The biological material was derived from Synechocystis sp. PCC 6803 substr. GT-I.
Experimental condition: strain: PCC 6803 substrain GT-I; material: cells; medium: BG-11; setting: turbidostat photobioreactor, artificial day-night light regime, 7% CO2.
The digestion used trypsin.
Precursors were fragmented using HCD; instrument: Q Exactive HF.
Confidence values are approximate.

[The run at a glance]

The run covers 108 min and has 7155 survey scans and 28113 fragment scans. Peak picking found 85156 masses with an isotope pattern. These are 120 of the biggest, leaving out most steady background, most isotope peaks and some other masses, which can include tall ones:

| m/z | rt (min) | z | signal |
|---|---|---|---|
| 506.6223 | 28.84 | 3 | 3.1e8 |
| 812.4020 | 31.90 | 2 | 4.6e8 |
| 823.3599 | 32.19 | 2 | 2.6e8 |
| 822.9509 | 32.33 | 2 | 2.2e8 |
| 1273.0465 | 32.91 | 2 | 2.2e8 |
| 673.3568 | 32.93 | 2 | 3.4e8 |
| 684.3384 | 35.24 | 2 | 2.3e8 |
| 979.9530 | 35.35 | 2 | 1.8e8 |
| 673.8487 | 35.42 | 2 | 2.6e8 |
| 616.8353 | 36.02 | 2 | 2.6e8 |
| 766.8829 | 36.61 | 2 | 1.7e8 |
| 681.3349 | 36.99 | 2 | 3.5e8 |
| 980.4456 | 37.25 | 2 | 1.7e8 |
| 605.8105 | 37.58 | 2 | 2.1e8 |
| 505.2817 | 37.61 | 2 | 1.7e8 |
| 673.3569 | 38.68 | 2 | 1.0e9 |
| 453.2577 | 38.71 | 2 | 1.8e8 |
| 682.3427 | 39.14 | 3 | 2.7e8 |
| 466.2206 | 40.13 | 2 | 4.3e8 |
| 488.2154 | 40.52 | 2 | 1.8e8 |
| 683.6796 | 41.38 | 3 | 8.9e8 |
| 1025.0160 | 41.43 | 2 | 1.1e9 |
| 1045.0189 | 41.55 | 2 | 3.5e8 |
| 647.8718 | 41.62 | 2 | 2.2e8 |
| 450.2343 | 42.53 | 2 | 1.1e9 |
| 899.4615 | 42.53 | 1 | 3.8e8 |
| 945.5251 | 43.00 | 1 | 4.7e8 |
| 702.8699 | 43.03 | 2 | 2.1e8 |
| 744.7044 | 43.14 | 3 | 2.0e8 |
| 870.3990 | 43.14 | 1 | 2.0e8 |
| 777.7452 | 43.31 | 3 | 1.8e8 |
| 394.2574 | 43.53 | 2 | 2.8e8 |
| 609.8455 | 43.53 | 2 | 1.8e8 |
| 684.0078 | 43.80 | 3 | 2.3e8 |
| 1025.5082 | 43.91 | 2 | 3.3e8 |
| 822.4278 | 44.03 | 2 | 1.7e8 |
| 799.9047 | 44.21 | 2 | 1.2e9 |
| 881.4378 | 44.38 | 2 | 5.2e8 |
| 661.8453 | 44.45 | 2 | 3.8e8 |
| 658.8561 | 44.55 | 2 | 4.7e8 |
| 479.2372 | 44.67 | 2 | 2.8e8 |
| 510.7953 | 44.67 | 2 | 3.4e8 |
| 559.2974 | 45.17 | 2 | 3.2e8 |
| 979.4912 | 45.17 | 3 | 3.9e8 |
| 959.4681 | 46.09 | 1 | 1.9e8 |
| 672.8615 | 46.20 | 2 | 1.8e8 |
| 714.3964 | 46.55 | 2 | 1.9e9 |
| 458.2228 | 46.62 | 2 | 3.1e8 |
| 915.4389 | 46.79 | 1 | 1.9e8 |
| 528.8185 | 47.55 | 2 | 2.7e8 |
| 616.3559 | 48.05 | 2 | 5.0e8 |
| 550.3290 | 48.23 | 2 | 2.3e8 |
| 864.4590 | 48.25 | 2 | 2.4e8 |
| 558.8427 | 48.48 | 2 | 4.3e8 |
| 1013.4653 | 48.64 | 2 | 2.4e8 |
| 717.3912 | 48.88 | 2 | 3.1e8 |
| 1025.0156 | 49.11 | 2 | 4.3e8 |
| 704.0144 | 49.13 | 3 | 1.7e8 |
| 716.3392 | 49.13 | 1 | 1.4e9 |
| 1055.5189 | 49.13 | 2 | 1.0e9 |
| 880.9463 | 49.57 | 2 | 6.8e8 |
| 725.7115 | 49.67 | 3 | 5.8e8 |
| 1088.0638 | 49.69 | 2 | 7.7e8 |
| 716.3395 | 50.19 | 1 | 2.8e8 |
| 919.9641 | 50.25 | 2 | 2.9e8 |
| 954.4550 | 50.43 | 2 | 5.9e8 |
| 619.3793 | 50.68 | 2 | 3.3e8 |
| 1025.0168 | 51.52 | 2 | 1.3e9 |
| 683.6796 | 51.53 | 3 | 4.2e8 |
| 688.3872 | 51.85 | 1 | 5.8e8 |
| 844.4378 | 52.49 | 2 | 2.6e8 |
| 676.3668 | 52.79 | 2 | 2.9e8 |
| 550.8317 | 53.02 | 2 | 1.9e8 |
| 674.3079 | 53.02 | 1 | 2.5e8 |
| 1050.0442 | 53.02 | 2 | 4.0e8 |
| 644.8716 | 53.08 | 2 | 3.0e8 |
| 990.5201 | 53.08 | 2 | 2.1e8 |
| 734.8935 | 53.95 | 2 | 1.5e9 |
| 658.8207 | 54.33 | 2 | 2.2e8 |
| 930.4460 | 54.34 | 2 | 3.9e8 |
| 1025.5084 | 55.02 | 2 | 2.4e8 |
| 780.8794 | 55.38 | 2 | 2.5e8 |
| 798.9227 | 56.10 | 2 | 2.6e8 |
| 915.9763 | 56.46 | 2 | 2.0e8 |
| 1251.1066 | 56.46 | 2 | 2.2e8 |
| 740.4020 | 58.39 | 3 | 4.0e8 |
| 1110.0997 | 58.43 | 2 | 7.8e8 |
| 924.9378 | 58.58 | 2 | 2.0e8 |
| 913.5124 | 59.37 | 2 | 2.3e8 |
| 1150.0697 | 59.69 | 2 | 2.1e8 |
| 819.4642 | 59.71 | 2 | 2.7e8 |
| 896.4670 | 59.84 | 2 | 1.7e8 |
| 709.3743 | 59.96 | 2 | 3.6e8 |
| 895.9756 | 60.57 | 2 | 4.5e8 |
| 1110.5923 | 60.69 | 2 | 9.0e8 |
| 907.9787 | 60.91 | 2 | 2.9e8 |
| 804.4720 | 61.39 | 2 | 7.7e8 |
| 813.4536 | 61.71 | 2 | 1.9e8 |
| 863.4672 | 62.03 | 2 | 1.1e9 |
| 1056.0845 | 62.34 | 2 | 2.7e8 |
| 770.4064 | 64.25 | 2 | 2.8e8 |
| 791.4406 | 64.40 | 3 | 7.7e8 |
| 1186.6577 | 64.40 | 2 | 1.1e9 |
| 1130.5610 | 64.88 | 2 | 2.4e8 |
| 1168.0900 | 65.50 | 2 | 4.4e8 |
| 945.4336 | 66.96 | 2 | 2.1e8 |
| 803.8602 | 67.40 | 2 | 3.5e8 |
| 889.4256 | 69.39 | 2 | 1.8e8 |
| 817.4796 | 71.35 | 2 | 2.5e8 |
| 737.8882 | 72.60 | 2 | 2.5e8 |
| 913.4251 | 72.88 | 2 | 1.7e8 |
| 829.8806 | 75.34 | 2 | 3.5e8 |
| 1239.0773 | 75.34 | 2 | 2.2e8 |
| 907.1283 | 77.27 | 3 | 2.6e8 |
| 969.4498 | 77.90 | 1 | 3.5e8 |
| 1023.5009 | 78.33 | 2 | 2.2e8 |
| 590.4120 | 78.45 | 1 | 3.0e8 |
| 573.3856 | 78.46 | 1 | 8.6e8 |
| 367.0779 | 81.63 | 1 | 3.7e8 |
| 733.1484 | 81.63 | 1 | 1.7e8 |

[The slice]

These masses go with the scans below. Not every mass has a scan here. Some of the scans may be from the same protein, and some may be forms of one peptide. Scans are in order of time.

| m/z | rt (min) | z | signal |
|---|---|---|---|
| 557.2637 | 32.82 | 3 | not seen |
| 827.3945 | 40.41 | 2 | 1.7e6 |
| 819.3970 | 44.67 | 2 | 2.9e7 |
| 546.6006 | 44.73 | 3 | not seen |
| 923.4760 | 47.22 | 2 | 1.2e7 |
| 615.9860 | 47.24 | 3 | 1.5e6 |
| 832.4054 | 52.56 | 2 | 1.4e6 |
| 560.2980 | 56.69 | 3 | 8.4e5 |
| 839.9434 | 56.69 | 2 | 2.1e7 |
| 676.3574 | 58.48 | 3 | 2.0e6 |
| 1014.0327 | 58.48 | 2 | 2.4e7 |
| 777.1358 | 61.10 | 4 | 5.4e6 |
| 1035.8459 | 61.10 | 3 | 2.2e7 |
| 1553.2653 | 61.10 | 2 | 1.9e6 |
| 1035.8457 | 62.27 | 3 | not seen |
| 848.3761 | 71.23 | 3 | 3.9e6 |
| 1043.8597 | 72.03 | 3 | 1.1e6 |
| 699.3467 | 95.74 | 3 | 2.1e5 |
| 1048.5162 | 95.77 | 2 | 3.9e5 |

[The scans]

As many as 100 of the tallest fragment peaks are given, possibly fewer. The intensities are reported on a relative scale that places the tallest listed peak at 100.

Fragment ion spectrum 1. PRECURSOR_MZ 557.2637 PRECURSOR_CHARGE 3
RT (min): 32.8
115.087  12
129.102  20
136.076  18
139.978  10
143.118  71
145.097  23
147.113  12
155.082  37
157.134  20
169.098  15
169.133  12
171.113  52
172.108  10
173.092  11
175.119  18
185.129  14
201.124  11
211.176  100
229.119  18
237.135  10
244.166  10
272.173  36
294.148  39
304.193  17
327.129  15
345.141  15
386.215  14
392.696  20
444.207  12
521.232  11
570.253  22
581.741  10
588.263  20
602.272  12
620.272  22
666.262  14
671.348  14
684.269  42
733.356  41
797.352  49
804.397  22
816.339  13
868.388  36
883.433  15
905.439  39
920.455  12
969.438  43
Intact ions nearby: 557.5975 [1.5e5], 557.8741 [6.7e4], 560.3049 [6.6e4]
Suggested sequence: VAGTDSGITALQM(ox)DM(ox)K
Certainty: high
Peak labels:
  129.10 y_1-18
  143.12 a_2
  147.11 y_1
  171.11 b_2
  294.15 y_2
  345.14 AGTD internal
  444.21 b_5
  570.25 b_7-18
  588.26 b_7
  620.27 y_5-64
  666.26 y_5-18
  684.27 y_5
  733.36 y_6-64
  797.35 y_6
  804.40 y_7-64
  868.39 y_7
  905.44 y_8-64
  969.44 y_8

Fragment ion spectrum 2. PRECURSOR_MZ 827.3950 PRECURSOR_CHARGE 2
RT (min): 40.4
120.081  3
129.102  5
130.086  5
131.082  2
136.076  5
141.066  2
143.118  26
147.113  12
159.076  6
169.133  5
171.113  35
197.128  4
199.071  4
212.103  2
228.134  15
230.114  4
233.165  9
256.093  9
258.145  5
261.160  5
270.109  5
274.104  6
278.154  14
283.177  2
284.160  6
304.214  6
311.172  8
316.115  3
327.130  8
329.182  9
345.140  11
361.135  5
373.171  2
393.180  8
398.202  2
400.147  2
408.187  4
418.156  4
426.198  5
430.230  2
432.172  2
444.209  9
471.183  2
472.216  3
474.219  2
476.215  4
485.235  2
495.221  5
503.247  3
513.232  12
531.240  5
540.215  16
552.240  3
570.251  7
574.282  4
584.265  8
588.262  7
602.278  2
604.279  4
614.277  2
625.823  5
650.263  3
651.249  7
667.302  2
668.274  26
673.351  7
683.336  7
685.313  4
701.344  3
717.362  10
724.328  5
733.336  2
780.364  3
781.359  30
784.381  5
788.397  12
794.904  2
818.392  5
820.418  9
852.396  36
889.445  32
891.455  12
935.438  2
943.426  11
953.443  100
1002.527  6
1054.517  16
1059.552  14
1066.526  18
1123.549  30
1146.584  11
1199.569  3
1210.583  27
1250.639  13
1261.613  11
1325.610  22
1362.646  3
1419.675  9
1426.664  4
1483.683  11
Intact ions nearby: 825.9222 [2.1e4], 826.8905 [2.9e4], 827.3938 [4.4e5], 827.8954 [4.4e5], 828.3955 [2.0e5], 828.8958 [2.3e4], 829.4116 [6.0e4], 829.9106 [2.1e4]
Against scan 1, this peptide measures about 15.99 Da lighter. Recurring here: scan 1's b_2, b_5, b_7 and y_1. Moved by the same mass: scan 1's y_2 to 278.15, y_5 to 668.27, y_6 to 781.36, y_7 to 852.40, y_8 to 953.44.
Suggested sequence: VAGTDSGITALQM(ox)DMK
Certainty: high
Peak labels:
  129.10 y_1-18
  130.09 y_1-17
  131.08 GT-28 internal
  141.07 GT-18 internal
  143.12 a_2
  147.11 y_1
  159.08 GT internal
  171.11 b_2
  212.10 AGT-18 internal
  228.13 b_3
  230.11 AGT internal
  256.09 GTD-18 internal
  258.15 SGI internal
  274.10 GTD internal
  278.15 y_2
  311.17 b_4-18
  329.18 b_4
  345.14 AGTD internal
  361.14 GTDS internal
  373.17 DSGI internal
  393.18 y_3
  426.20 b_5-18
  444.21 b_5
  476.22 y_4-64
  503.25 a_6
  513.23 b_6-18
  531.24 b_6
  540.22 y_4
  570.25 b_7-18
  588.26 b_7
  604.28 y_5-64
  650.26 y_5-18
  651.25 y_5-17
  668.27 y_5
  673.35 a_8
  683.34 b_8-18
  701.34 b_8
  717.36 y_6-64
  733.34 y_14-18^2+
  781.36 y_6
  784.38 b_9-18
  788.40 y_7-64
  818.39 precursor-18^2+
  852.40 y_7
  889.45 y_8-64
  935.44 y_8-18
  953.44 y_8
  1002.53 y_9-64
  1059.55 y_10-64
  1066.53 y_9
  1123.55 y_10
  1146.58 y_11-64
  1210.58 y_11
  1261.61 b_13
  1325.61 y_12
  1419.68 y_14-64
  1426.66 y_13
  1483.68 y_14

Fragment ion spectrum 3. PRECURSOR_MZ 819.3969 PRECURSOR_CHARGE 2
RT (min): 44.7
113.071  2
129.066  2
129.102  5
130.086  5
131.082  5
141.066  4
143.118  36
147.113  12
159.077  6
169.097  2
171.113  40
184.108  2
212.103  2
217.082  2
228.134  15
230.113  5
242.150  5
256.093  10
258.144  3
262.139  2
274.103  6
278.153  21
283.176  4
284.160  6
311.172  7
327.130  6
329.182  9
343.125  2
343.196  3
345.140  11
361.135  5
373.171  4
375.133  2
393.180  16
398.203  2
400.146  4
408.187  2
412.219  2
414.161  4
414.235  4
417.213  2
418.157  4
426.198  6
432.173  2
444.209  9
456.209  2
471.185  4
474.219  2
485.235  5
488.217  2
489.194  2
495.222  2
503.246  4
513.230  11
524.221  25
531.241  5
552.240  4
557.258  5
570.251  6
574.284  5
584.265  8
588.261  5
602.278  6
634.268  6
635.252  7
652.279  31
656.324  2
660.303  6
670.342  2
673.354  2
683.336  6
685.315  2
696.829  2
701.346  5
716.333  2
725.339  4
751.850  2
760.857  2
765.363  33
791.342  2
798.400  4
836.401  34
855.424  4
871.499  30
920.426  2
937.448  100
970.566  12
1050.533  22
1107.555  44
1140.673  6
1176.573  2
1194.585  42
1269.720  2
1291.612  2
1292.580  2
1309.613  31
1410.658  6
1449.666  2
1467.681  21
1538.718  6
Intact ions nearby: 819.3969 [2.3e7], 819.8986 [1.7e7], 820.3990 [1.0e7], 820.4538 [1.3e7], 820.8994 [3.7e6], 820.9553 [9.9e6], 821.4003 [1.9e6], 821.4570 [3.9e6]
Relative to scan 2, the neutral mass is about 16.00 Da lighter. Recurring here: scan 2's b_4, b_5, b_6, b_7, b_8, y_1, y_2 and y_3. Shifted by that mass: that scan's y_4 to 524.22, y_5 to 652.28, y_6 to 765.36, y_7 to 836.40, y_8 to 937.45.
Suggested sequence: VAGTDSGITALQMDMK
Certainty: high
Peak labels:
  129.07 AG internal
  129.10 y_1-18
  130.09 y_1-17
  131.08 GT-28 internal
  141.07 GT-18 internal
  143.12 a_2
  147.11 y_1
  159.08 GT internal
  171.11 b_2
  212.10 AGT-18 internal
  217.08 TD internal
  228.13 b_3
  230.11 AGT internal
  242.15 LQ internal
  256.09 GTD-18 internal
  258.14 SGI internal
  274.10 GTD internal
  278.15 y_2
  311.17 b_4-18
  329.18 b_4
  343.20 GITA internal
  345.14 AGTD internal
  361.14 GTDS internal
  373.17 DSGI internal
  375.13 QMD internal
  393.18 y_3
  414.24 TALQ internal
  426.20 b_5-18
  444.21 b_5
  488.22 LQMD internal
  503.25 a_6
  513.23 b_6-18
  524.22 y_4
  531.24 b_6
  570.25 b_7-18
  588.26 b_7
  634.27 y_5-18
  635.25 y_5-17
  652.28 y_5
  673.35 a_8
  683.34 b_8-18
  696.83 y_13-18^2+
  701.35 b_8
  725.34 y_14-18^2+
  760.86 y_15-18^2+
  765.36 y_6
  836.40 y_7
  855.42 b_10-18
  920.43 y_8-17
  937.45 y_8
  1050.53 y_9
  1107.56 y_10
  1176.57 y_11-18
  1194.59 y_11
  1291.61 y_12-18
  1292.58 y_12-17
  1309.61 y_12
  1410.66 y_13
  1449.67 y_14-18
  1467.68 y_14
  1538.72 y_15

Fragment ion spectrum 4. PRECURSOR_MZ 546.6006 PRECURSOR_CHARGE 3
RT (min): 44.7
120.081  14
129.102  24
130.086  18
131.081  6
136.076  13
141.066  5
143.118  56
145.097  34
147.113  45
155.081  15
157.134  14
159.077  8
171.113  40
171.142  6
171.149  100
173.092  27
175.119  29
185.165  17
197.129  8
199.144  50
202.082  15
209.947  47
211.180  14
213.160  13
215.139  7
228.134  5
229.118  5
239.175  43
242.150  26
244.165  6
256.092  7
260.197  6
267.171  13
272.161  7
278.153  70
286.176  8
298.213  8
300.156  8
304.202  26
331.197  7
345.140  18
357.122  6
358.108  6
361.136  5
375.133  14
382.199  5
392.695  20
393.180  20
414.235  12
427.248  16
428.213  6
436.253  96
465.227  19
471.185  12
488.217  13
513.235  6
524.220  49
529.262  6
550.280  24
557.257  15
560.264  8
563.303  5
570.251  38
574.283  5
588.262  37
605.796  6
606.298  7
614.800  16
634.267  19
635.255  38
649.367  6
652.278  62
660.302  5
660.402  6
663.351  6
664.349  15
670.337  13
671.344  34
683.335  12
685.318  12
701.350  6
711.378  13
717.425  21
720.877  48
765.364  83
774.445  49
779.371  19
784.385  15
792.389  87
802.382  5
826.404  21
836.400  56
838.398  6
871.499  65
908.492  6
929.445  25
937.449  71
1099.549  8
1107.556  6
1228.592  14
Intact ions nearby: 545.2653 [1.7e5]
Same neutral mass as scan 3, in a different charge state and at about the same time. The peaks in common include that scan's y_2, y_3, y_4, y_5, y_6, y_7, y_8 and y_10.
Suggested sequence: VAGTDSGITALQMDMK
Certainty: high
Peak labels:
  129.10 y_1-18
  130.09 y_1-17
  143.12 a_2
  147.11 y_1
  171.11 b_2
  228.13 b_3
  272.16 GIT internal
  278.15 y_2
  286.18 ITA internal
  345.14 AGTD internal
  361.14 GTDS internal
  375.13 QMD internal
  393.18 y_3
  414.24 TALQ internal
  488.22 LQMD internal
  513.24 b_6-18
  524.22 y_4
  560.26 a_7
  570.25 b_7-18
  588.26 b_7
  634.27 y_5-18
  635.26 y_5-17
  652.28 y_5
  683.34 b_8-18
  701.35 b_8
  765.36 y_6
  784.39 b_9-18
  836.40 y_7
  937.45 y_8
  1107.56 y_10
  1228.59 b_13-17

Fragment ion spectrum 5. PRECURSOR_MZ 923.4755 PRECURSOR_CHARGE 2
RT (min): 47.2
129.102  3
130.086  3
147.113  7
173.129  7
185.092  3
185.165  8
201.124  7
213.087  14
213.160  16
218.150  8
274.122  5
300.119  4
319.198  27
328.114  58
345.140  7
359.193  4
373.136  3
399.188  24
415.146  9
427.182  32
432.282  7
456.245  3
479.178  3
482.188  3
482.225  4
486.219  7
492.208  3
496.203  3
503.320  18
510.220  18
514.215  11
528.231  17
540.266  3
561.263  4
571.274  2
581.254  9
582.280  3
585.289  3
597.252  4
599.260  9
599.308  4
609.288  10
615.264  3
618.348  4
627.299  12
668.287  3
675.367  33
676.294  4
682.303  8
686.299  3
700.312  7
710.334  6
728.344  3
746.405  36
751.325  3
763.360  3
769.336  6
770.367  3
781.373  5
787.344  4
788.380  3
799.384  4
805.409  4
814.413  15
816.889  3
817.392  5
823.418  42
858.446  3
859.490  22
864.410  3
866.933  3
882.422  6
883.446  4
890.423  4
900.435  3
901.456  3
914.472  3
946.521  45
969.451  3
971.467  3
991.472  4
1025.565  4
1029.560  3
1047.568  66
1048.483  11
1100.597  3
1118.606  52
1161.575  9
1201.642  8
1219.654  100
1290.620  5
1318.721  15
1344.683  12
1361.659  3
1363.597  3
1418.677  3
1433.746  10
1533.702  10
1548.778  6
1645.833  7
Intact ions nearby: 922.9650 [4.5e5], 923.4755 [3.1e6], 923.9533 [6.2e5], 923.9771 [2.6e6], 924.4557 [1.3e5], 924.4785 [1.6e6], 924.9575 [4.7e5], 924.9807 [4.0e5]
Suggested sequence: LSPDDVTATSLAGDAITAK
Certainty: high
Peak labels:
  129.10 y_1-18
  130.09 y_1-17
  147.11 y_1
  173.13 a_2
  185.09 SP internal
  201.12 b_2
  213.09 PD internal
  218.15 y_2
  300.12 SPD internal
  319.20 y_3
  328.11 PDD internal
  415.15 SPDD internal
  427.18 PDDV internal
  432.28 y_4
  503.32 y_5
  510.22 b_5-18
  528.23 b_5
  609.29 b_6-18
  618.35 y_6
  627.30 b_6
  675.37 y_7
  710.33 b_7-18
  728.34 b_7
  746.41 y_8
  781.37 b_8-18
  799.38 b_8
  814.41 y_17-18^2+
  823.42 y_17^2+
  859.49 y_9
  866.93 y_18^2+
  882.42 b_9-18
  900.44 b_9
  914.47 precursor-18^2+
  946.52 y_10
  969.45 b_10-18
  1029.56 y_11-18
  1047.57 y_11
  1100.60 y_12-18
  1118.61 y_12
  1201.64 y_13-18
  1219.65 y_13
  1318.72 y_14
  1433.75 y_15
  1548.78 y_16
  1645.83 y_17

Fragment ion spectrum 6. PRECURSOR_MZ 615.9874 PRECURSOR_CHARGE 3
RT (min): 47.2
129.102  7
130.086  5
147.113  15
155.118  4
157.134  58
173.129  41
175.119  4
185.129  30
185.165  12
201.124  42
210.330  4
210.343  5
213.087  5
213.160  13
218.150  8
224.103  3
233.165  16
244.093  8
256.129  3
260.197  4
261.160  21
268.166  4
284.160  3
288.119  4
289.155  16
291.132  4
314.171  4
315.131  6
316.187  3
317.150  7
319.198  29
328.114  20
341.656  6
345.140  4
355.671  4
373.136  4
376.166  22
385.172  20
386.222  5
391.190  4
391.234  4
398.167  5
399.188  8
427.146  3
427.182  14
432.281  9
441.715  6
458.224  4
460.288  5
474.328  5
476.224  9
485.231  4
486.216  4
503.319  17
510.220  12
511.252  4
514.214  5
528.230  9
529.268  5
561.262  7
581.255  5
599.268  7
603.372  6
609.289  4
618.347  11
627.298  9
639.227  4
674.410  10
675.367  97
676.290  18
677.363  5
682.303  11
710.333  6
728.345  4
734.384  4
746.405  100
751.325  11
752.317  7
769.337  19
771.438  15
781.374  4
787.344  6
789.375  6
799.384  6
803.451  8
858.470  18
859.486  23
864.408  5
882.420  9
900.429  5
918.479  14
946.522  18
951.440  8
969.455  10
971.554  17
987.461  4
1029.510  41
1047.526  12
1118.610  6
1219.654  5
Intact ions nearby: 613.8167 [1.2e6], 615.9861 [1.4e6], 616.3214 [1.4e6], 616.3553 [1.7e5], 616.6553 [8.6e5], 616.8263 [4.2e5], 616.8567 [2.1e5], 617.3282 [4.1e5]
The same neutral mass as scan 5, in a different charge state and at about the same time. The peaks in common include scan 5's y_5, y_6, y_7, y_8, y_9, y_10, y_12 and y_13.
Suggested sequence: LSPDDVTATSLAGDAITAK
Certainty: high
Peak labels:
  129.10 y_1-18
  130.09 y_1-17
  147.11 y_1
  157.13 LA-28 internal
  173.13 a_2
  185.13 LA internal
  201.12 b_2
  213.09 PD internal
  218.15 y_2
  244.09 AGD internal
  315.13 AGDA internal
  319.20 y_3
  328.11 PDD internal
  427.18 PDDV internal
  432.28 y_4
  503.32 y_5
  510.22 b_5-18
  528.23 b_5
  599.27 PDDVTA internal
  609.29 b_6-18
  618.35 y_6
  627.30 b_6
  675.37 y_7
  710.33 b_7-18
  728.35 b_7
  746.41 y_8
  781.37 b_8-18
  799.38 b_8
  859.49 y_9
  882.42 b_9-18
  900.43 b_9
  946.52 y_10
  969.46 b_10-18
  987.46 b_10
  1118.61 y_12
  1219.65 y_13
Likely co-fragmented peptide: IFISPVDSVVR, 2+, precursor 616.36. Ions: y_1 175.12, b_2 261.16, y_4 460.29, y_7 771.44, y_8 858.47, y_9 971.55

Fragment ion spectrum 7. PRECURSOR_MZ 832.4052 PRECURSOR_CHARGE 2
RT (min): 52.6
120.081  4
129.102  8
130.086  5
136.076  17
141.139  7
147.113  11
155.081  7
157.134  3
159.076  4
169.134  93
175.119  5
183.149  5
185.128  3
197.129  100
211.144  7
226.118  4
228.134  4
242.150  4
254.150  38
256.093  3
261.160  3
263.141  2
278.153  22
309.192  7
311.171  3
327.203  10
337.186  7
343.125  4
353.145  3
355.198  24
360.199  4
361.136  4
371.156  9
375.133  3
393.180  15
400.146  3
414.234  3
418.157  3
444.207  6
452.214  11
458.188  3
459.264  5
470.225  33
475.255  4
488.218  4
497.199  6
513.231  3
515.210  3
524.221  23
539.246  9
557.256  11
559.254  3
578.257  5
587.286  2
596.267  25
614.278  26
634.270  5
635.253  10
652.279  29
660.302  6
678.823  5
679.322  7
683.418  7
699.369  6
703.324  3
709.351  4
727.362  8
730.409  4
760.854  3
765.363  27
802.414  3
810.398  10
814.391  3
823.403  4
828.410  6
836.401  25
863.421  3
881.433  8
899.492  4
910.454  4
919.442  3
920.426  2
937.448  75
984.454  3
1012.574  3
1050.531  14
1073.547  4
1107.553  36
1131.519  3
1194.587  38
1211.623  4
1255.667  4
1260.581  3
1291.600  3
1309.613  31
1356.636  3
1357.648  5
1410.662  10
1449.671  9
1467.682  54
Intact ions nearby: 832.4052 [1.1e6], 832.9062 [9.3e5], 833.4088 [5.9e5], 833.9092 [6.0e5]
Against scan 4, the neutral mass is about 26.02 Da heavier. Shared peaks include scan 4's y_2, y_3, y_4, y_5, y_6, y_7, y_8 and y_10. Moved by the same mass: that scan's b_2 to 197.13, b_3 to 254.15, b_7 to 614.28, b_8 to 727.36.
Suggested sequence: (+26)-VAGTDSGITALQMDMK
Certainty: fairly high
Peak labels:
  129.10 y_1-18
  130.09 y_1-17
  147.11 y_1
  157.13 AL-28 internal
  159.08 GT internal
  169.13 a_2
  185.13 AL internal
  197.13 b_2
  242.15 LQ internal
  254.15 b_3
  278.15 y_2
  327.20 a_4
  337.19 b_4-18
  355.20 b_4
  361.14 GTDS internal
  375.13 QMD internal
  393.18 y_3
  414.23 TALQ internal
  452.21 b_5-18
  470.23 b_5
  488.22 LQMD internal
  524.22 y_4
  539.25 b_6-18
  557.26 b_6
  596.27 b_7-18
  614.28 b_7
  634.27 y_5-18
  635.25 y_5-17
  652.28 y_5
  699.37 a_8
  709.35 b_8-18
  727.36 b_8
  760.85 y_15-18^2+
  765.36 y_6
  810.40 b_9-18
  823.40 precursor-18^2+
  828.41 b_9
  836.40 y_7
  881.43 b_10-18
  919.44 y_8-18
  920.43 y_8-17
  937.45 y_8
  1050.53 y_9
  1107.55 y_10
  1194.59 y_11
  1291.60 y_12-18
  1309.61 y_12
  1410.66 y_13
  1449.67 y_14-18
  1467.68 y_14

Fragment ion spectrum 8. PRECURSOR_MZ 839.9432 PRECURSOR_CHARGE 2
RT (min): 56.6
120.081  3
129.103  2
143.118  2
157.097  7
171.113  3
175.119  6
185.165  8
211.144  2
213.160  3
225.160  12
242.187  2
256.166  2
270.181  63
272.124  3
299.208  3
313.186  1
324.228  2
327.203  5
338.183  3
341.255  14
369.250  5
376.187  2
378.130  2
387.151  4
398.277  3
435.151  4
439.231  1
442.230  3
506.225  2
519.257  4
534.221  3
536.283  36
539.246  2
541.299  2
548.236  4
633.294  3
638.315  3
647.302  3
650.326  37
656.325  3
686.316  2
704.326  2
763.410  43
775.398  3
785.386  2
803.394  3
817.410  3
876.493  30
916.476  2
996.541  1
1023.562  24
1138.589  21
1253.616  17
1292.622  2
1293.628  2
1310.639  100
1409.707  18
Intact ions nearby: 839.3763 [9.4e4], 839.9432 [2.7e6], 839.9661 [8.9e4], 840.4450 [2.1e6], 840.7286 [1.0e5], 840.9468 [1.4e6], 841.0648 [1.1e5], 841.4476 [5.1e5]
Suggested sequence: VGLVGDDFIINPTYR
Certainty: high
Peak labels:
  120.08 immonium F
  129.10 a_2
  143.12 GL-28 internal
  157.10 b_2
  171.11 GL internal
  175.12 y_1
  185.17 LV-28 internal
  213.16 LV internal
  242.19 a_3
  270.18 b_3
  272.12 VGD internal
  327.20 GLVG internal
  338.18 y_2
  341.26 a_4
  369.25 b_4
  376.19 DFI internal
  378.13 DDF internal
  387.15 VGDD internal
  435.15 GDDF internal
  439.23 y_3
  519.26 y_4-17
  536.28 y_4
  541.30 b_6
  633.29 y_5-17
  638.32 b_7-18
  650.33 y_5
  656.33 b_7
  763.41 y_6
  775.40 a_8
  785.39 b_8-18
  803.39 b_8
  876.49 y_7
  916.48 b_9
  1023.56 y_8
  1138.59 y_9
  1253.62 y_10
  1292.62 y_11-18
  1293.63 y_11-18 13C
  1310.64 y_11
  1409.71 y_12

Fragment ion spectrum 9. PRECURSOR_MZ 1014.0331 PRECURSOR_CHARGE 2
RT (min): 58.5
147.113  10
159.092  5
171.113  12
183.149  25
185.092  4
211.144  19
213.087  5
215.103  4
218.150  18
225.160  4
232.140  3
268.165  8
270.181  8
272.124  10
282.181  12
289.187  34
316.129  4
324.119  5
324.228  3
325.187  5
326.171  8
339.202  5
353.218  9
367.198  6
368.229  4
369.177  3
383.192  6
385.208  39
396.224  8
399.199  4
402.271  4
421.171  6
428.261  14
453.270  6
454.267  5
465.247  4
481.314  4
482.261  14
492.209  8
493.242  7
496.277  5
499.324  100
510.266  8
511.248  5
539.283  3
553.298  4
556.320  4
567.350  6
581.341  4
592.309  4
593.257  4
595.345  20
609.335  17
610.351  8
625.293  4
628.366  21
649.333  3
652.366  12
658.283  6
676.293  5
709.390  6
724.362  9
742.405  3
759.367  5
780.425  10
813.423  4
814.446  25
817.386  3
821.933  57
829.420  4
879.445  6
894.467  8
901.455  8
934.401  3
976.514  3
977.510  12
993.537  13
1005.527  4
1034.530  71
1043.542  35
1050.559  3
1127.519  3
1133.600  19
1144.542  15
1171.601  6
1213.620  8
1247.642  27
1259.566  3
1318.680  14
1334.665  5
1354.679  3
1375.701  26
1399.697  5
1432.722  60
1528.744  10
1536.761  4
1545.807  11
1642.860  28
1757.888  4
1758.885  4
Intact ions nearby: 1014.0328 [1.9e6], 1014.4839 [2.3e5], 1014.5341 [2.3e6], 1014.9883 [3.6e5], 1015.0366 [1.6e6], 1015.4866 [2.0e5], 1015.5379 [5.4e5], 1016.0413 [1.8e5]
Suggested sequence: LGVDPLGGANVGYWEPIAAK
Certainty: high
Peak labels:
  147.11 y_1
  159.09 immonium W
  171.11 b_2
  183.15 PL-28 internal
  185.09 DP-28 internal
  211.14 PL internal
  213.09 DP internal
  215.10 VD internal
  218.15 y_2
  268.17 PLG internal
  270.18 b_3
  272.12 GVD internal
  282.18 PIA internal
  289.19 y_3
  316.13 WE internal
  325.19 PLGG internal
  326.17 DPL internal
  353.22 PIAA internal
  367.20 b_4-18
  369.18 GVDP internal
  383.19 DPLG internal
  385.21 b_4
  396.22 PLGGA internal
  402.27 y_4
  454.27 a_5
  482.26 b_5
  499.32 y_5
  510.27 PLGGAN internal
  567.35 a_6
  595.35 b_6
  610.35 y_6-18
  628.37 y_6
  652.37 b_7
  709.39 b_8
  780.43 b_9
  813.42 y_16-17^2+
  814.45 y_7
  821.93 y_16^2+
  879.45 y_17^2+
  894.47 b_10
  976.51 b_11-17
  977.51 y_8
  993.54 b_11
  1005.53 precursor-17^2+
  1034.53 y_9
  1050.56 b_12
  1133.60 y_10
  1213.62 b_13
  1247.64 y_11
  1318.68 y_12
  1375.70 y_13
  1399.70 b_14
  1432.72 y_14
  1528.74 b_15
  1545.81 y_15
  1642.86 y_16
  1757.89 y_17
  1758.89 y_17 13C

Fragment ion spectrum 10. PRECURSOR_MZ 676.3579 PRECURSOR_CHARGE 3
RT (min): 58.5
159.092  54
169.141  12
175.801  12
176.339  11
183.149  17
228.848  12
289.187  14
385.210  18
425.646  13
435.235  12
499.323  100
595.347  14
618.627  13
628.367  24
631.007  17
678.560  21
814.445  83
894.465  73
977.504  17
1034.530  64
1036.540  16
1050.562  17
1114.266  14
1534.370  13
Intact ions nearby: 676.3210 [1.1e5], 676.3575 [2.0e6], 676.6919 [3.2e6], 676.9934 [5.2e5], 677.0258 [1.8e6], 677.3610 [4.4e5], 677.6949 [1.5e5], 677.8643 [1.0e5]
Same neutral mass as scan 9, in a different charge state and at about the same time. Shared peaks include scan 9's b_10, b_12, y_3, y_5, y_6, y_7, y_8 and y_9.
Suggested sequence: LGVDPLGGANVGYWEPIAAK
Certainty: fairly high
Peak labels:
  159.09 immonium W
  289.19 y_3
  385.21 b_4
  499.32 y_5
  595.35 b_6
  628.37 y_6
  814.45 y_7
  894.47 b_10
  977.50 y_8
  1034.53 y_9
  1050.56 b_12

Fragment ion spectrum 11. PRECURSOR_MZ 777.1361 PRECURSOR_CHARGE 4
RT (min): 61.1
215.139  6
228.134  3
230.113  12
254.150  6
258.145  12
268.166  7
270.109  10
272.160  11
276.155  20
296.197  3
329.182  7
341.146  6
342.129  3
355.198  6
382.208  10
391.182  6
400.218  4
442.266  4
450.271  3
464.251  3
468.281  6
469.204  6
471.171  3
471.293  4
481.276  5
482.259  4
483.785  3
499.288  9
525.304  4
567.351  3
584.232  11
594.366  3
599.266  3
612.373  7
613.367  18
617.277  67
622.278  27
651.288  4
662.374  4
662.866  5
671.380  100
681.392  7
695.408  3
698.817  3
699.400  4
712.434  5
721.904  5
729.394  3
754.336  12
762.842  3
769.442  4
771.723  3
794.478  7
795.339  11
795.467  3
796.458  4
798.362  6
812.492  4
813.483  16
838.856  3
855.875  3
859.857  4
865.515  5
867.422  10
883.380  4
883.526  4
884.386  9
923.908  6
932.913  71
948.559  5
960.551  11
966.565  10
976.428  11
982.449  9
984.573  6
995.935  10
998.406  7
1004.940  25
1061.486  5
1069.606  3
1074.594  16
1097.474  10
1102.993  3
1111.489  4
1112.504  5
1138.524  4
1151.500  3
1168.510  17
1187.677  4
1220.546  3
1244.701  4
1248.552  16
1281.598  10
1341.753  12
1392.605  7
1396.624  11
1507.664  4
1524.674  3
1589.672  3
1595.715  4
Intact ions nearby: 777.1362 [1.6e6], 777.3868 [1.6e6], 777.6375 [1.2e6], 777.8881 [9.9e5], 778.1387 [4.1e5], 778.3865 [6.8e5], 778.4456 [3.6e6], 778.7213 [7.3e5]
Suggested sequence: GLTQVLSLATLGSPGDAQDLADDLHPEDEK
Certainty: high
Peak labels:
  215.14 LT internal
  228.13 QV internal
  230.11 TQ internal
  254.15 b_3-18
  258.15 y_2-18
  270.11 PGD internal
  272.16 b_3
  276.16 y_2
  329.18 TQV internal
  341.15 PGDA internal
  342.13 PED internal
  355.20 LGSP internal
  382.21 b_4-18
  391.18 y_3
  400.22 b_4
  442.27 LTQV internal
  469.20 PGDAQ internal
  471.17 PEDE internal
  471.29 a_5
  481.28 b_5-18
  482.26 b_5-17
  499.29 b_5
  584.23 PGDAQD internal
  594.37 b_6-18
  599.27 y_5-18
  612.37 b_6
  617.28 y_5
  622.28 y_17^3+
  651.29 y_18^3+
  681.39 b_7-18
  698.82 y_12^2+
  699.40 b_7
  754.34 y_6
  762.84 y_13^2+
  794.48 b_8-18
  795.47 b_8-17
  798.36 y_14^2+
  812.49 b_8
  855.88 y_15^2+
  865.52 b_9-18
  867.42 y_7
  883.53 b_9
  884.39 y_16^2+
  923.91 y_17-18^2+
  932.91 y_17^2+
  966.57 b_10-18
  976.43 y_18^2+
  982.45 y_8
  984.57 b_10
  995.94 y_19-18^2+
  1004.94 y_19^2+
  1061.49 y_20^2+
  1097.47 y_9
  1102.99 y_21-18^2+
  1138.52 y_22-18^2+
  1168.51 y_10
  1281.60 y_11
  1396.62 y_12
  1507.66 y_13-17
  1524.67 y_13
  1595.72 y_14

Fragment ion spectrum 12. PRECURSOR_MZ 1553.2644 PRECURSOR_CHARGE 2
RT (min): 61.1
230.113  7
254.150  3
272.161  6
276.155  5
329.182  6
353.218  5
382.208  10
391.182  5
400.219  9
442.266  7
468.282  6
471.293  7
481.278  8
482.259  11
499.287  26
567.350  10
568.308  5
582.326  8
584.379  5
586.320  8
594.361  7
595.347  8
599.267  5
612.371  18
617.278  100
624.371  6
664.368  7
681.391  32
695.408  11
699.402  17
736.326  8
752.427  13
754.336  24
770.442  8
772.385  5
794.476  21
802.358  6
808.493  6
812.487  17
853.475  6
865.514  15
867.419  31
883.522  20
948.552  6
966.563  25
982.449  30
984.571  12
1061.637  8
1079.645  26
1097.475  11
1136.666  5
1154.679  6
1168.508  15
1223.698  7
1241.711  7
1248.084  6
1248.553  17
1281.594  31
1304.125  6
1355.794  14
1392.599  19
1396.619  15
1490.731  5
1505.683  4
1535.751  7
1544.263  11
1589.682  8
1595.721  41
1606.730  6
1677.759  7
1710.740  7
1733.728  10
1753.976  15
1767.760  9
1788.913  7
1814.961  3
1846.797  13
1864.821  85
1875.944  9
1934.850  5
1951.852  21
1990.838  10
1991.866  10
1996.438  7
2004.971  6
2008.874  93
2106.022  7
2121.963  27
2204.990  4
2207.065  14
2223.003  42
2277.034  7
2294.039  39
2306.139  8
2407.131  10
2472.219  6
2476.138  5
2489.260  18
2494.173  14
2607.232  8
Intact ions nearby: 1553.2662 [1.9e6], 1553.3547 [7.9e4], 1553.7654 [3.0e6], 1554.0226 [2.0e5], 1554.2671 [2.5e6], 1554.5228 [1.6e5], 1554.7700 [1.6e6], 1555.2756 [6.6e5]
Same neutral mass as scan 11, in a different charge state and at about the same time. The peaks in common include scan 11's y_6, y_7, y_8, y_9, y_10, y_11, y_12 and y_14.
Suggested sequence: GLTQVLSLATLGSPGDAQDLADDLHPEDEK
Certainty: high
Peak labels:
  230.11 TQ internal
  254.15 b_3-18
  272.16 b_3
  276.16 y_2
  329.18 TQV internal
  382.21 b_4-18
  391.18 y_3
  400.22 b_4
  442.27 LTQV internal
  471.29 a_5
  481.28 b_5-18
  482.26 b_5-17
  499.29 b_5
  584.38 a_6
  594.36 b_6-18
  595.35 b_6-17
  599.27 y_5-18
  612.37 b_6
  617.28 y_5
  681.39 b_7-18
  699.40 b_7
  736.33 y_6-18
  754.34 y_6
  794.48 b_8-18
  812.49 b_8
  865.51 b_9-18
  867.42 y_7
  883.52 b_9
  966.56 b_10-18
  982.45 y_8
  984.57 b_10
  1079.65 b_11-18
  1097.48 y_9
  1136.67 b_12-18
  1154.68 b_12
  1168.51 y_10
  1223.70 b_13-18
  1241.71 b_13
  1281.59 y_11
  1304.13 y_25^2+
  1396.62 y_12
  1544.26 precursor-18^2+
  1595.72 y_14
  1710.74 y_15
  1767.76 y_16
  1846.80 y_17-18
  1864.82 y_17
  1951.85 y_18
  2008.87 y_19
  2121.96 y_20
  2204.99 y_21-18
  2223.00 y_21
  2277.03 y_22-17
  2294.04 y_22
  2407.13 y_23
  2472.22 b_25-17
  2476.14 y_24-18
  2489.26 b_25
  2494.17 y_24
  2607.23 y_25

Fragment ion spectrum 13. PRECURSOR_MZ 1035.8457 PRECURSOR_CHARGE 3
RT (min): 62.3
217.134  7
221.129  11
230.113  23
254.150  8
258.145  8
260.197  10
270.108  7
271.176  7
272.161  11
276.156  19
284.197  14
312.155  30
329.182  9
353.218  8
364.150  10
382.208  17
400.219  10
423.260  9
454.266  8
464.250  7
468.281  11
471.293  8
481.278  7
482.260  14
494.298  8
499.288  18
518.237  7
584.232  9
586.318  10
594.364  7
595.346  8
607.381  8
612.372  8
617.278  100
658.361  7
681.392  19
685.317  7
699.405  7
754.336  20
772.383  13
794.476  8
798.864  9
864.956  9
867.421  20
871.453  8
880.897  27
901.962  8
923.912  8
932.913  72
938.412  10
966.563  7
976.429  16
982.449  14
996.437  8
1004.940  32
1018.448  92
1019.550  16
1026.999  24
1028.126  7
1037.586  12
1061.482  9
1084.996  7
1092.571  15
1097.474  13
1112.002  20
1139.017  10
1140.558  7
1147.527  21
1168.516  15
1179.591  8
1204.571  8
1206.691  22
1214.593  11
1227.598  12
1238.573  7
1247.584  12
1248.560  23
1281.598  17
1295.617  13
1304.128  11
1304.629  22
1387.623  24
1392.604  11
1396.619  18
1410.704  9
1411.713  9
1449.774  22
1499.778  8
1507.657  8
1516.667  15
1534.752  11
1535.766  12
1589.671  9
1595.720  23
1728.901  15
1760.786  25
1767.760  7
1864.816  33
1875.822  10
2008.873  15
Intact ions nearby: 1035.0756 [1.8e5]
The same neutral mass as scan 11, at another charge. Recurring here: scan 11's y_10, y_11, y_12, y_14, y_17^2+, y_18^2+, y_19^2+ and y_20^2+.
Suggested sequence: GLTQVLSLATLGSPGDAQDLADDLHPEDEK
Certainty: high
Peak labels:
  230.11 TQ internal
  254.15 b_3-18
  258.15 y_2-18
  270.11 PGD internal
  272.16 b_3
  276.16 y_2
  329.18 TQV internal
  382.21 b_4-18
  400.22 b_4
  471.29 a_5
  481.28 b_5-18
  482.26 b_5-17
  499.29 b_5
  584.23 PGDAQD internal
  594.36 b_6-18
  595.35 b_6-17
  612.37 b_6
  617.28 y_5
  681.39 b_7-18
  699.41 b_7
  754.34 y_6
  794.48 b_8-18
  867.42 y_7
  923.91 y_17-18^2+
  932.91 y_17^2+
  966.56 b_10-18
  976.43 y_18^2+
  982.45 y_8
  1004.94 y_19^2+
  1061.48 y_20^2+
  1097.47 y_9
  1112.00 y_21^2+
  1139.02 y_22-17^2+
  1147.53 y_22^2+
  1168.52 y_10
  1238.57 y_24-18^2+
  1247.58 y_24^2+
  1281.60 y_11
  1295.62 y_25-17^2+
  1304.13 y_25^2+
  1304.63 y_25^2+ 13C
  1396.62 y_12
  1507.66 y_13-17
  1595.72 y_14
  1767.76 y_16
  1864.82 y_17
  2008.87 y_19

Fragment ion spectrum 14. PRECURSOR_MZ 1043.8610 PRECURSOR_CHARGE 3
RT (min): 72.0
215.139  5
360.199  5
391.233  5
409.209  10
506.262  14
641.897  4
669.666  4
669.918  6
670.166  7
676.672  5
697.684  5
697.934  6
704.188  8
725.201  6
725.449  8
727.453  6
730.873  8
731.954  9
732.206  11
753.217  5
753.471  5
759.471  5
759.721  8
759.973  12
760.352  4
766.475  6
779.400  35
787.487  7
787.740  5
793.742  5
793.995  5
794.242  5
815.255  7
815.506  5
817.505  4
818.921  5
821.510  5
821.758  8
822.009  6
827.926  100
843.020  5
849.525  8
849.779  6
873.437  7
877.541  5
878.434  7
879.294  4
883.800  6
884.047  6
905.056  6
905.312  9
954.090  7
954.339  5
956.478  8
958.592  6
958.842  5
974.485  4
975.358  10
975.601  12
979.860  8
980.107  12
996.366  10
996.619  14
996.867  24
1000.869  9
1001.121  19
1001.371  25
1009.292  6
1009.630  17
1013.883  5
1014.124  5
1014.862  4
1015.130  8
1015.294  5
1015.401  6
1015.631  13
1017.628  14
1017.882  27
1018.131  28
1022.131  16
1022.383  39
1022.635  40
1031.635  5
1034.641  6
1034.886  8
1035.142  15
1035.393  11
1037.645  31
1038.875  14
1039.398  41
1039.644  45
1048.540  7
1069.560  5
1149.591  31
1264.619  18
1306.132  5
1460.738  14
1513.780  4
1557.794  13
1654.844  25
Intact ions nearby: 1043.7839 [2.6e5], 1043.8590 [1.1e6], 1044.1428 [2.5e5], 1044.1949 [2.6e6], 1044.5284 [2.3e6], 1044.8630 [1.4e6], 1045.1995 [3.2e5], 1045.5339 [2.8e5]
Suggested sequence: ELMTDLGITLATSEPPPVN(deam)TAVEEFIANR
Certainty: fairly high
Peak labels:
  215.14 a_2
  360.20 y_3
  391.23 PPPV internal
  409.21 PPVN(deam) internal
  506.26 PPPVN(deam) internal
  730.87 y_13^2+
  760.35 b_7
  779.40 y_14^2+
  818.92 y_15-18^2+
  827.93 y_15^2+
  873.44 b_8
  878.43 y_7
  956.48 b_9-18
  974.49 b_9
  1048.54 y_9
  1069.56 b_10-18
  1149.59 y_10
  1264.62 y_11
  1460.74 y_13
  1557.79 y_14
  1654.84 y_15

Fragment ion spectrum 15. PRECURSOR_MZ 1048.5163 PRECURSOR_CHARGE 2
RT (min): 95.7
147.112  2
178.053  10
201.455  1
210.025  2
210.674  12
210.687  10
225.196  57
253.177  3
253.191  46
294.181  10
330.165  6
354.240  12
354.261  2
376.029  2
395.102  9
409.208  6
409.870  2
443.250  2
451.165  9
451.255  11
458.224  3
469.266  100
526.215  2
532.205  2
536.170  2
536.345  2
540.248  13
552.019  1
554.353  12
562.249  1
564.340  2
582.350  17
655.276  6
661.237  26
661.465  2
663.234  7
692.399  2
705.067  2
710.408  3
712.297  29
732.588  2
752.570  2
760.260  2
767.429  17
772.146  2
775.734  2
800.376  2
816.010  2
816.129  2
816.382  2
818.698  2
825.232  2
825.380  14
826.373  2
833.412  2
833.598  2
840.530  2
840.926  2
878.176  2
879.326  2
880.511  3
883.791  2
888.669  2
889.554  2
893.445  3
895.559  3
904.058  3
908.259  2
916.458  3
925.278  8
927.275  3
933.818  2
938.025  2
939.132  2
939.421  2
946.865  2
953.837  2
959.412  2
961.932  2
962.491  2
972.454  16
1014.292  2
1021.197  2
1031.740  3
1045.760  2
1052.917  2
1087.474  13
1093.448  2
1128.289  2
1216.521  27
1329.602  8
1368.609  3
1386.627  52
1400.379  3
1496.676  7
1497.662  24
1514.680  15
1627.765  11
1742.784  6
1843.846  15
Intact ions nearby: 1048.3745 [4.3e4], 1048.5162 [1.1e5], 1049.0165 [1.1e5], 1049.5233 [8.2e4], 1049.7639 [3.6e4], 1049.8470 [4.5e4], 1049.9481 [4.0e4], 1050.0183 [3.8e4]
Suggested sequence: (+26)-ILTDIQGIEDFLGDMDFK
Certainty: fairly high
Peak labels:
  147.11 y_1
  225.20 a_2
  253.19 b_2
  294.18 y_2
  330.17 LTD internal
  354.24 b_3
  409.21 y_3
  443.25 LTDI internal
  451.26 b_4-18
  458.22 TDIQ internal
  469.27 b_4
  540.25 y_4
  554.35 a_5
  564.34 b_5-18
  582.35 b_5
  655.28 y_5
  692.40 b_6-18
  710.41 b_6
  712.30 y_6
  767.43 b_7
  825.38 y_7
  880.51 b_8
  972.45 y_8
  1087.47 y_9
  1216.52 y_10
  1329.60 y_11
  1368.61 y_12-18
  1386.63 y_12
  1496.68 y_13-18
  1497.66 y_13-17
  1514.68 y_13
  1627.77 y_14
  1742.78 y_15
  1843.85 y_16

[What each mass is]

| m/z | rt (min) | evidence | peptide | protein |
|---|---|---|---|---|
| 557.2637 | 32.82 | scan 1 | VAGTDSGITALQM(ox)DM(ox)K | pnp |
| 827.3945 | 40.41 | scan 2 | VAGTDSGITALQM(ox)DMK | pnp |
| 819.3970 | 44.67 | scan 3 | VAGTDSGITALQMDMK | pnp |
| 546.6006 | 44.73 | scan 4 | VAGTDSGITALQMDMK | pnp |
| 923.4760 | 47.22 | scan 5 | LSPDDVTATSLAGDAITAK | pgm |
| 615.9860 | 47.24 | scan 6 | LSPDDVTATSLAGDAITAK | pgm |
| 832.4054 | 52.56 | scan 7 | (+26)-VAGTDSGITALQMDMK | pnp |
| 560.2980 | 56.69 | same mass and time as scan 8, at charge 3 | VGLVGDDFIINPTYR | pnp |
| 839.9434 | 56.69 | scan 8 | VGLVGDDFIINPTYR | pnp |
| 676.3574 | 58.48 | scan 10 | LGVDPLGGANVGYWEPIAAK | pgm |
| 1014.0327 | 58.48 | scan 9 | LGVDPLGGANVGYWEPIAAK | pgm |
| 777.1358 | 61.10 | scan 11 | GLTQVLSLATLGSPGDAQDLADDLHPEDEK | pnp |
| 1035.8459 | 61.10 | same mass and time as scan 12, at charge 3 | GLTQVLSLATLGSPGDAQDLADDLHPEDEK | pnp |
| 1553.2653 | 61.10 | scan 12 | GLTQVLSLATLGSPGDAQDLADDLHPEDEK | pnp |
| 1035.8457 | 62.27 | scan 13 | GLTQVLSLATLGSPGDAQDLADDLHPEDEK | pnp |
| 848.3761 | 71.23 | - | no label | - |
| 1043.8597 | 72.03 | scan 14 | ELMTDLGITLATSEPPPVN(deam)TAVEEFIANR | pnp |
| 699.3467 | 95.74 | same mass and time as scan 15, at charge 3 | (+26)-ILTDIQGIEDFLGDMDFK | pnp |
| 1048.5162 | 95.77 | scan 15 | (+26)-ILTDIQGIEDFLGDMDFK | pnp |

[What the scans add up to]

- Scans 1, 2, 3, 4, 7, 8, 11, 12, 13, 14 and 15: 5 peptides of Polyribonucleotide nucleotidyltransferase (pnp, P72659). These scans cover residues 152-166, 219-247, 356-385 and 488-521 of its 718 residues.
- Scans 5, 6, 9 and 10: 2 peptides of Phosphoglucomutase (pgm, P74643). These scans cover residues 253-272 and 486-504 of its 567 residues.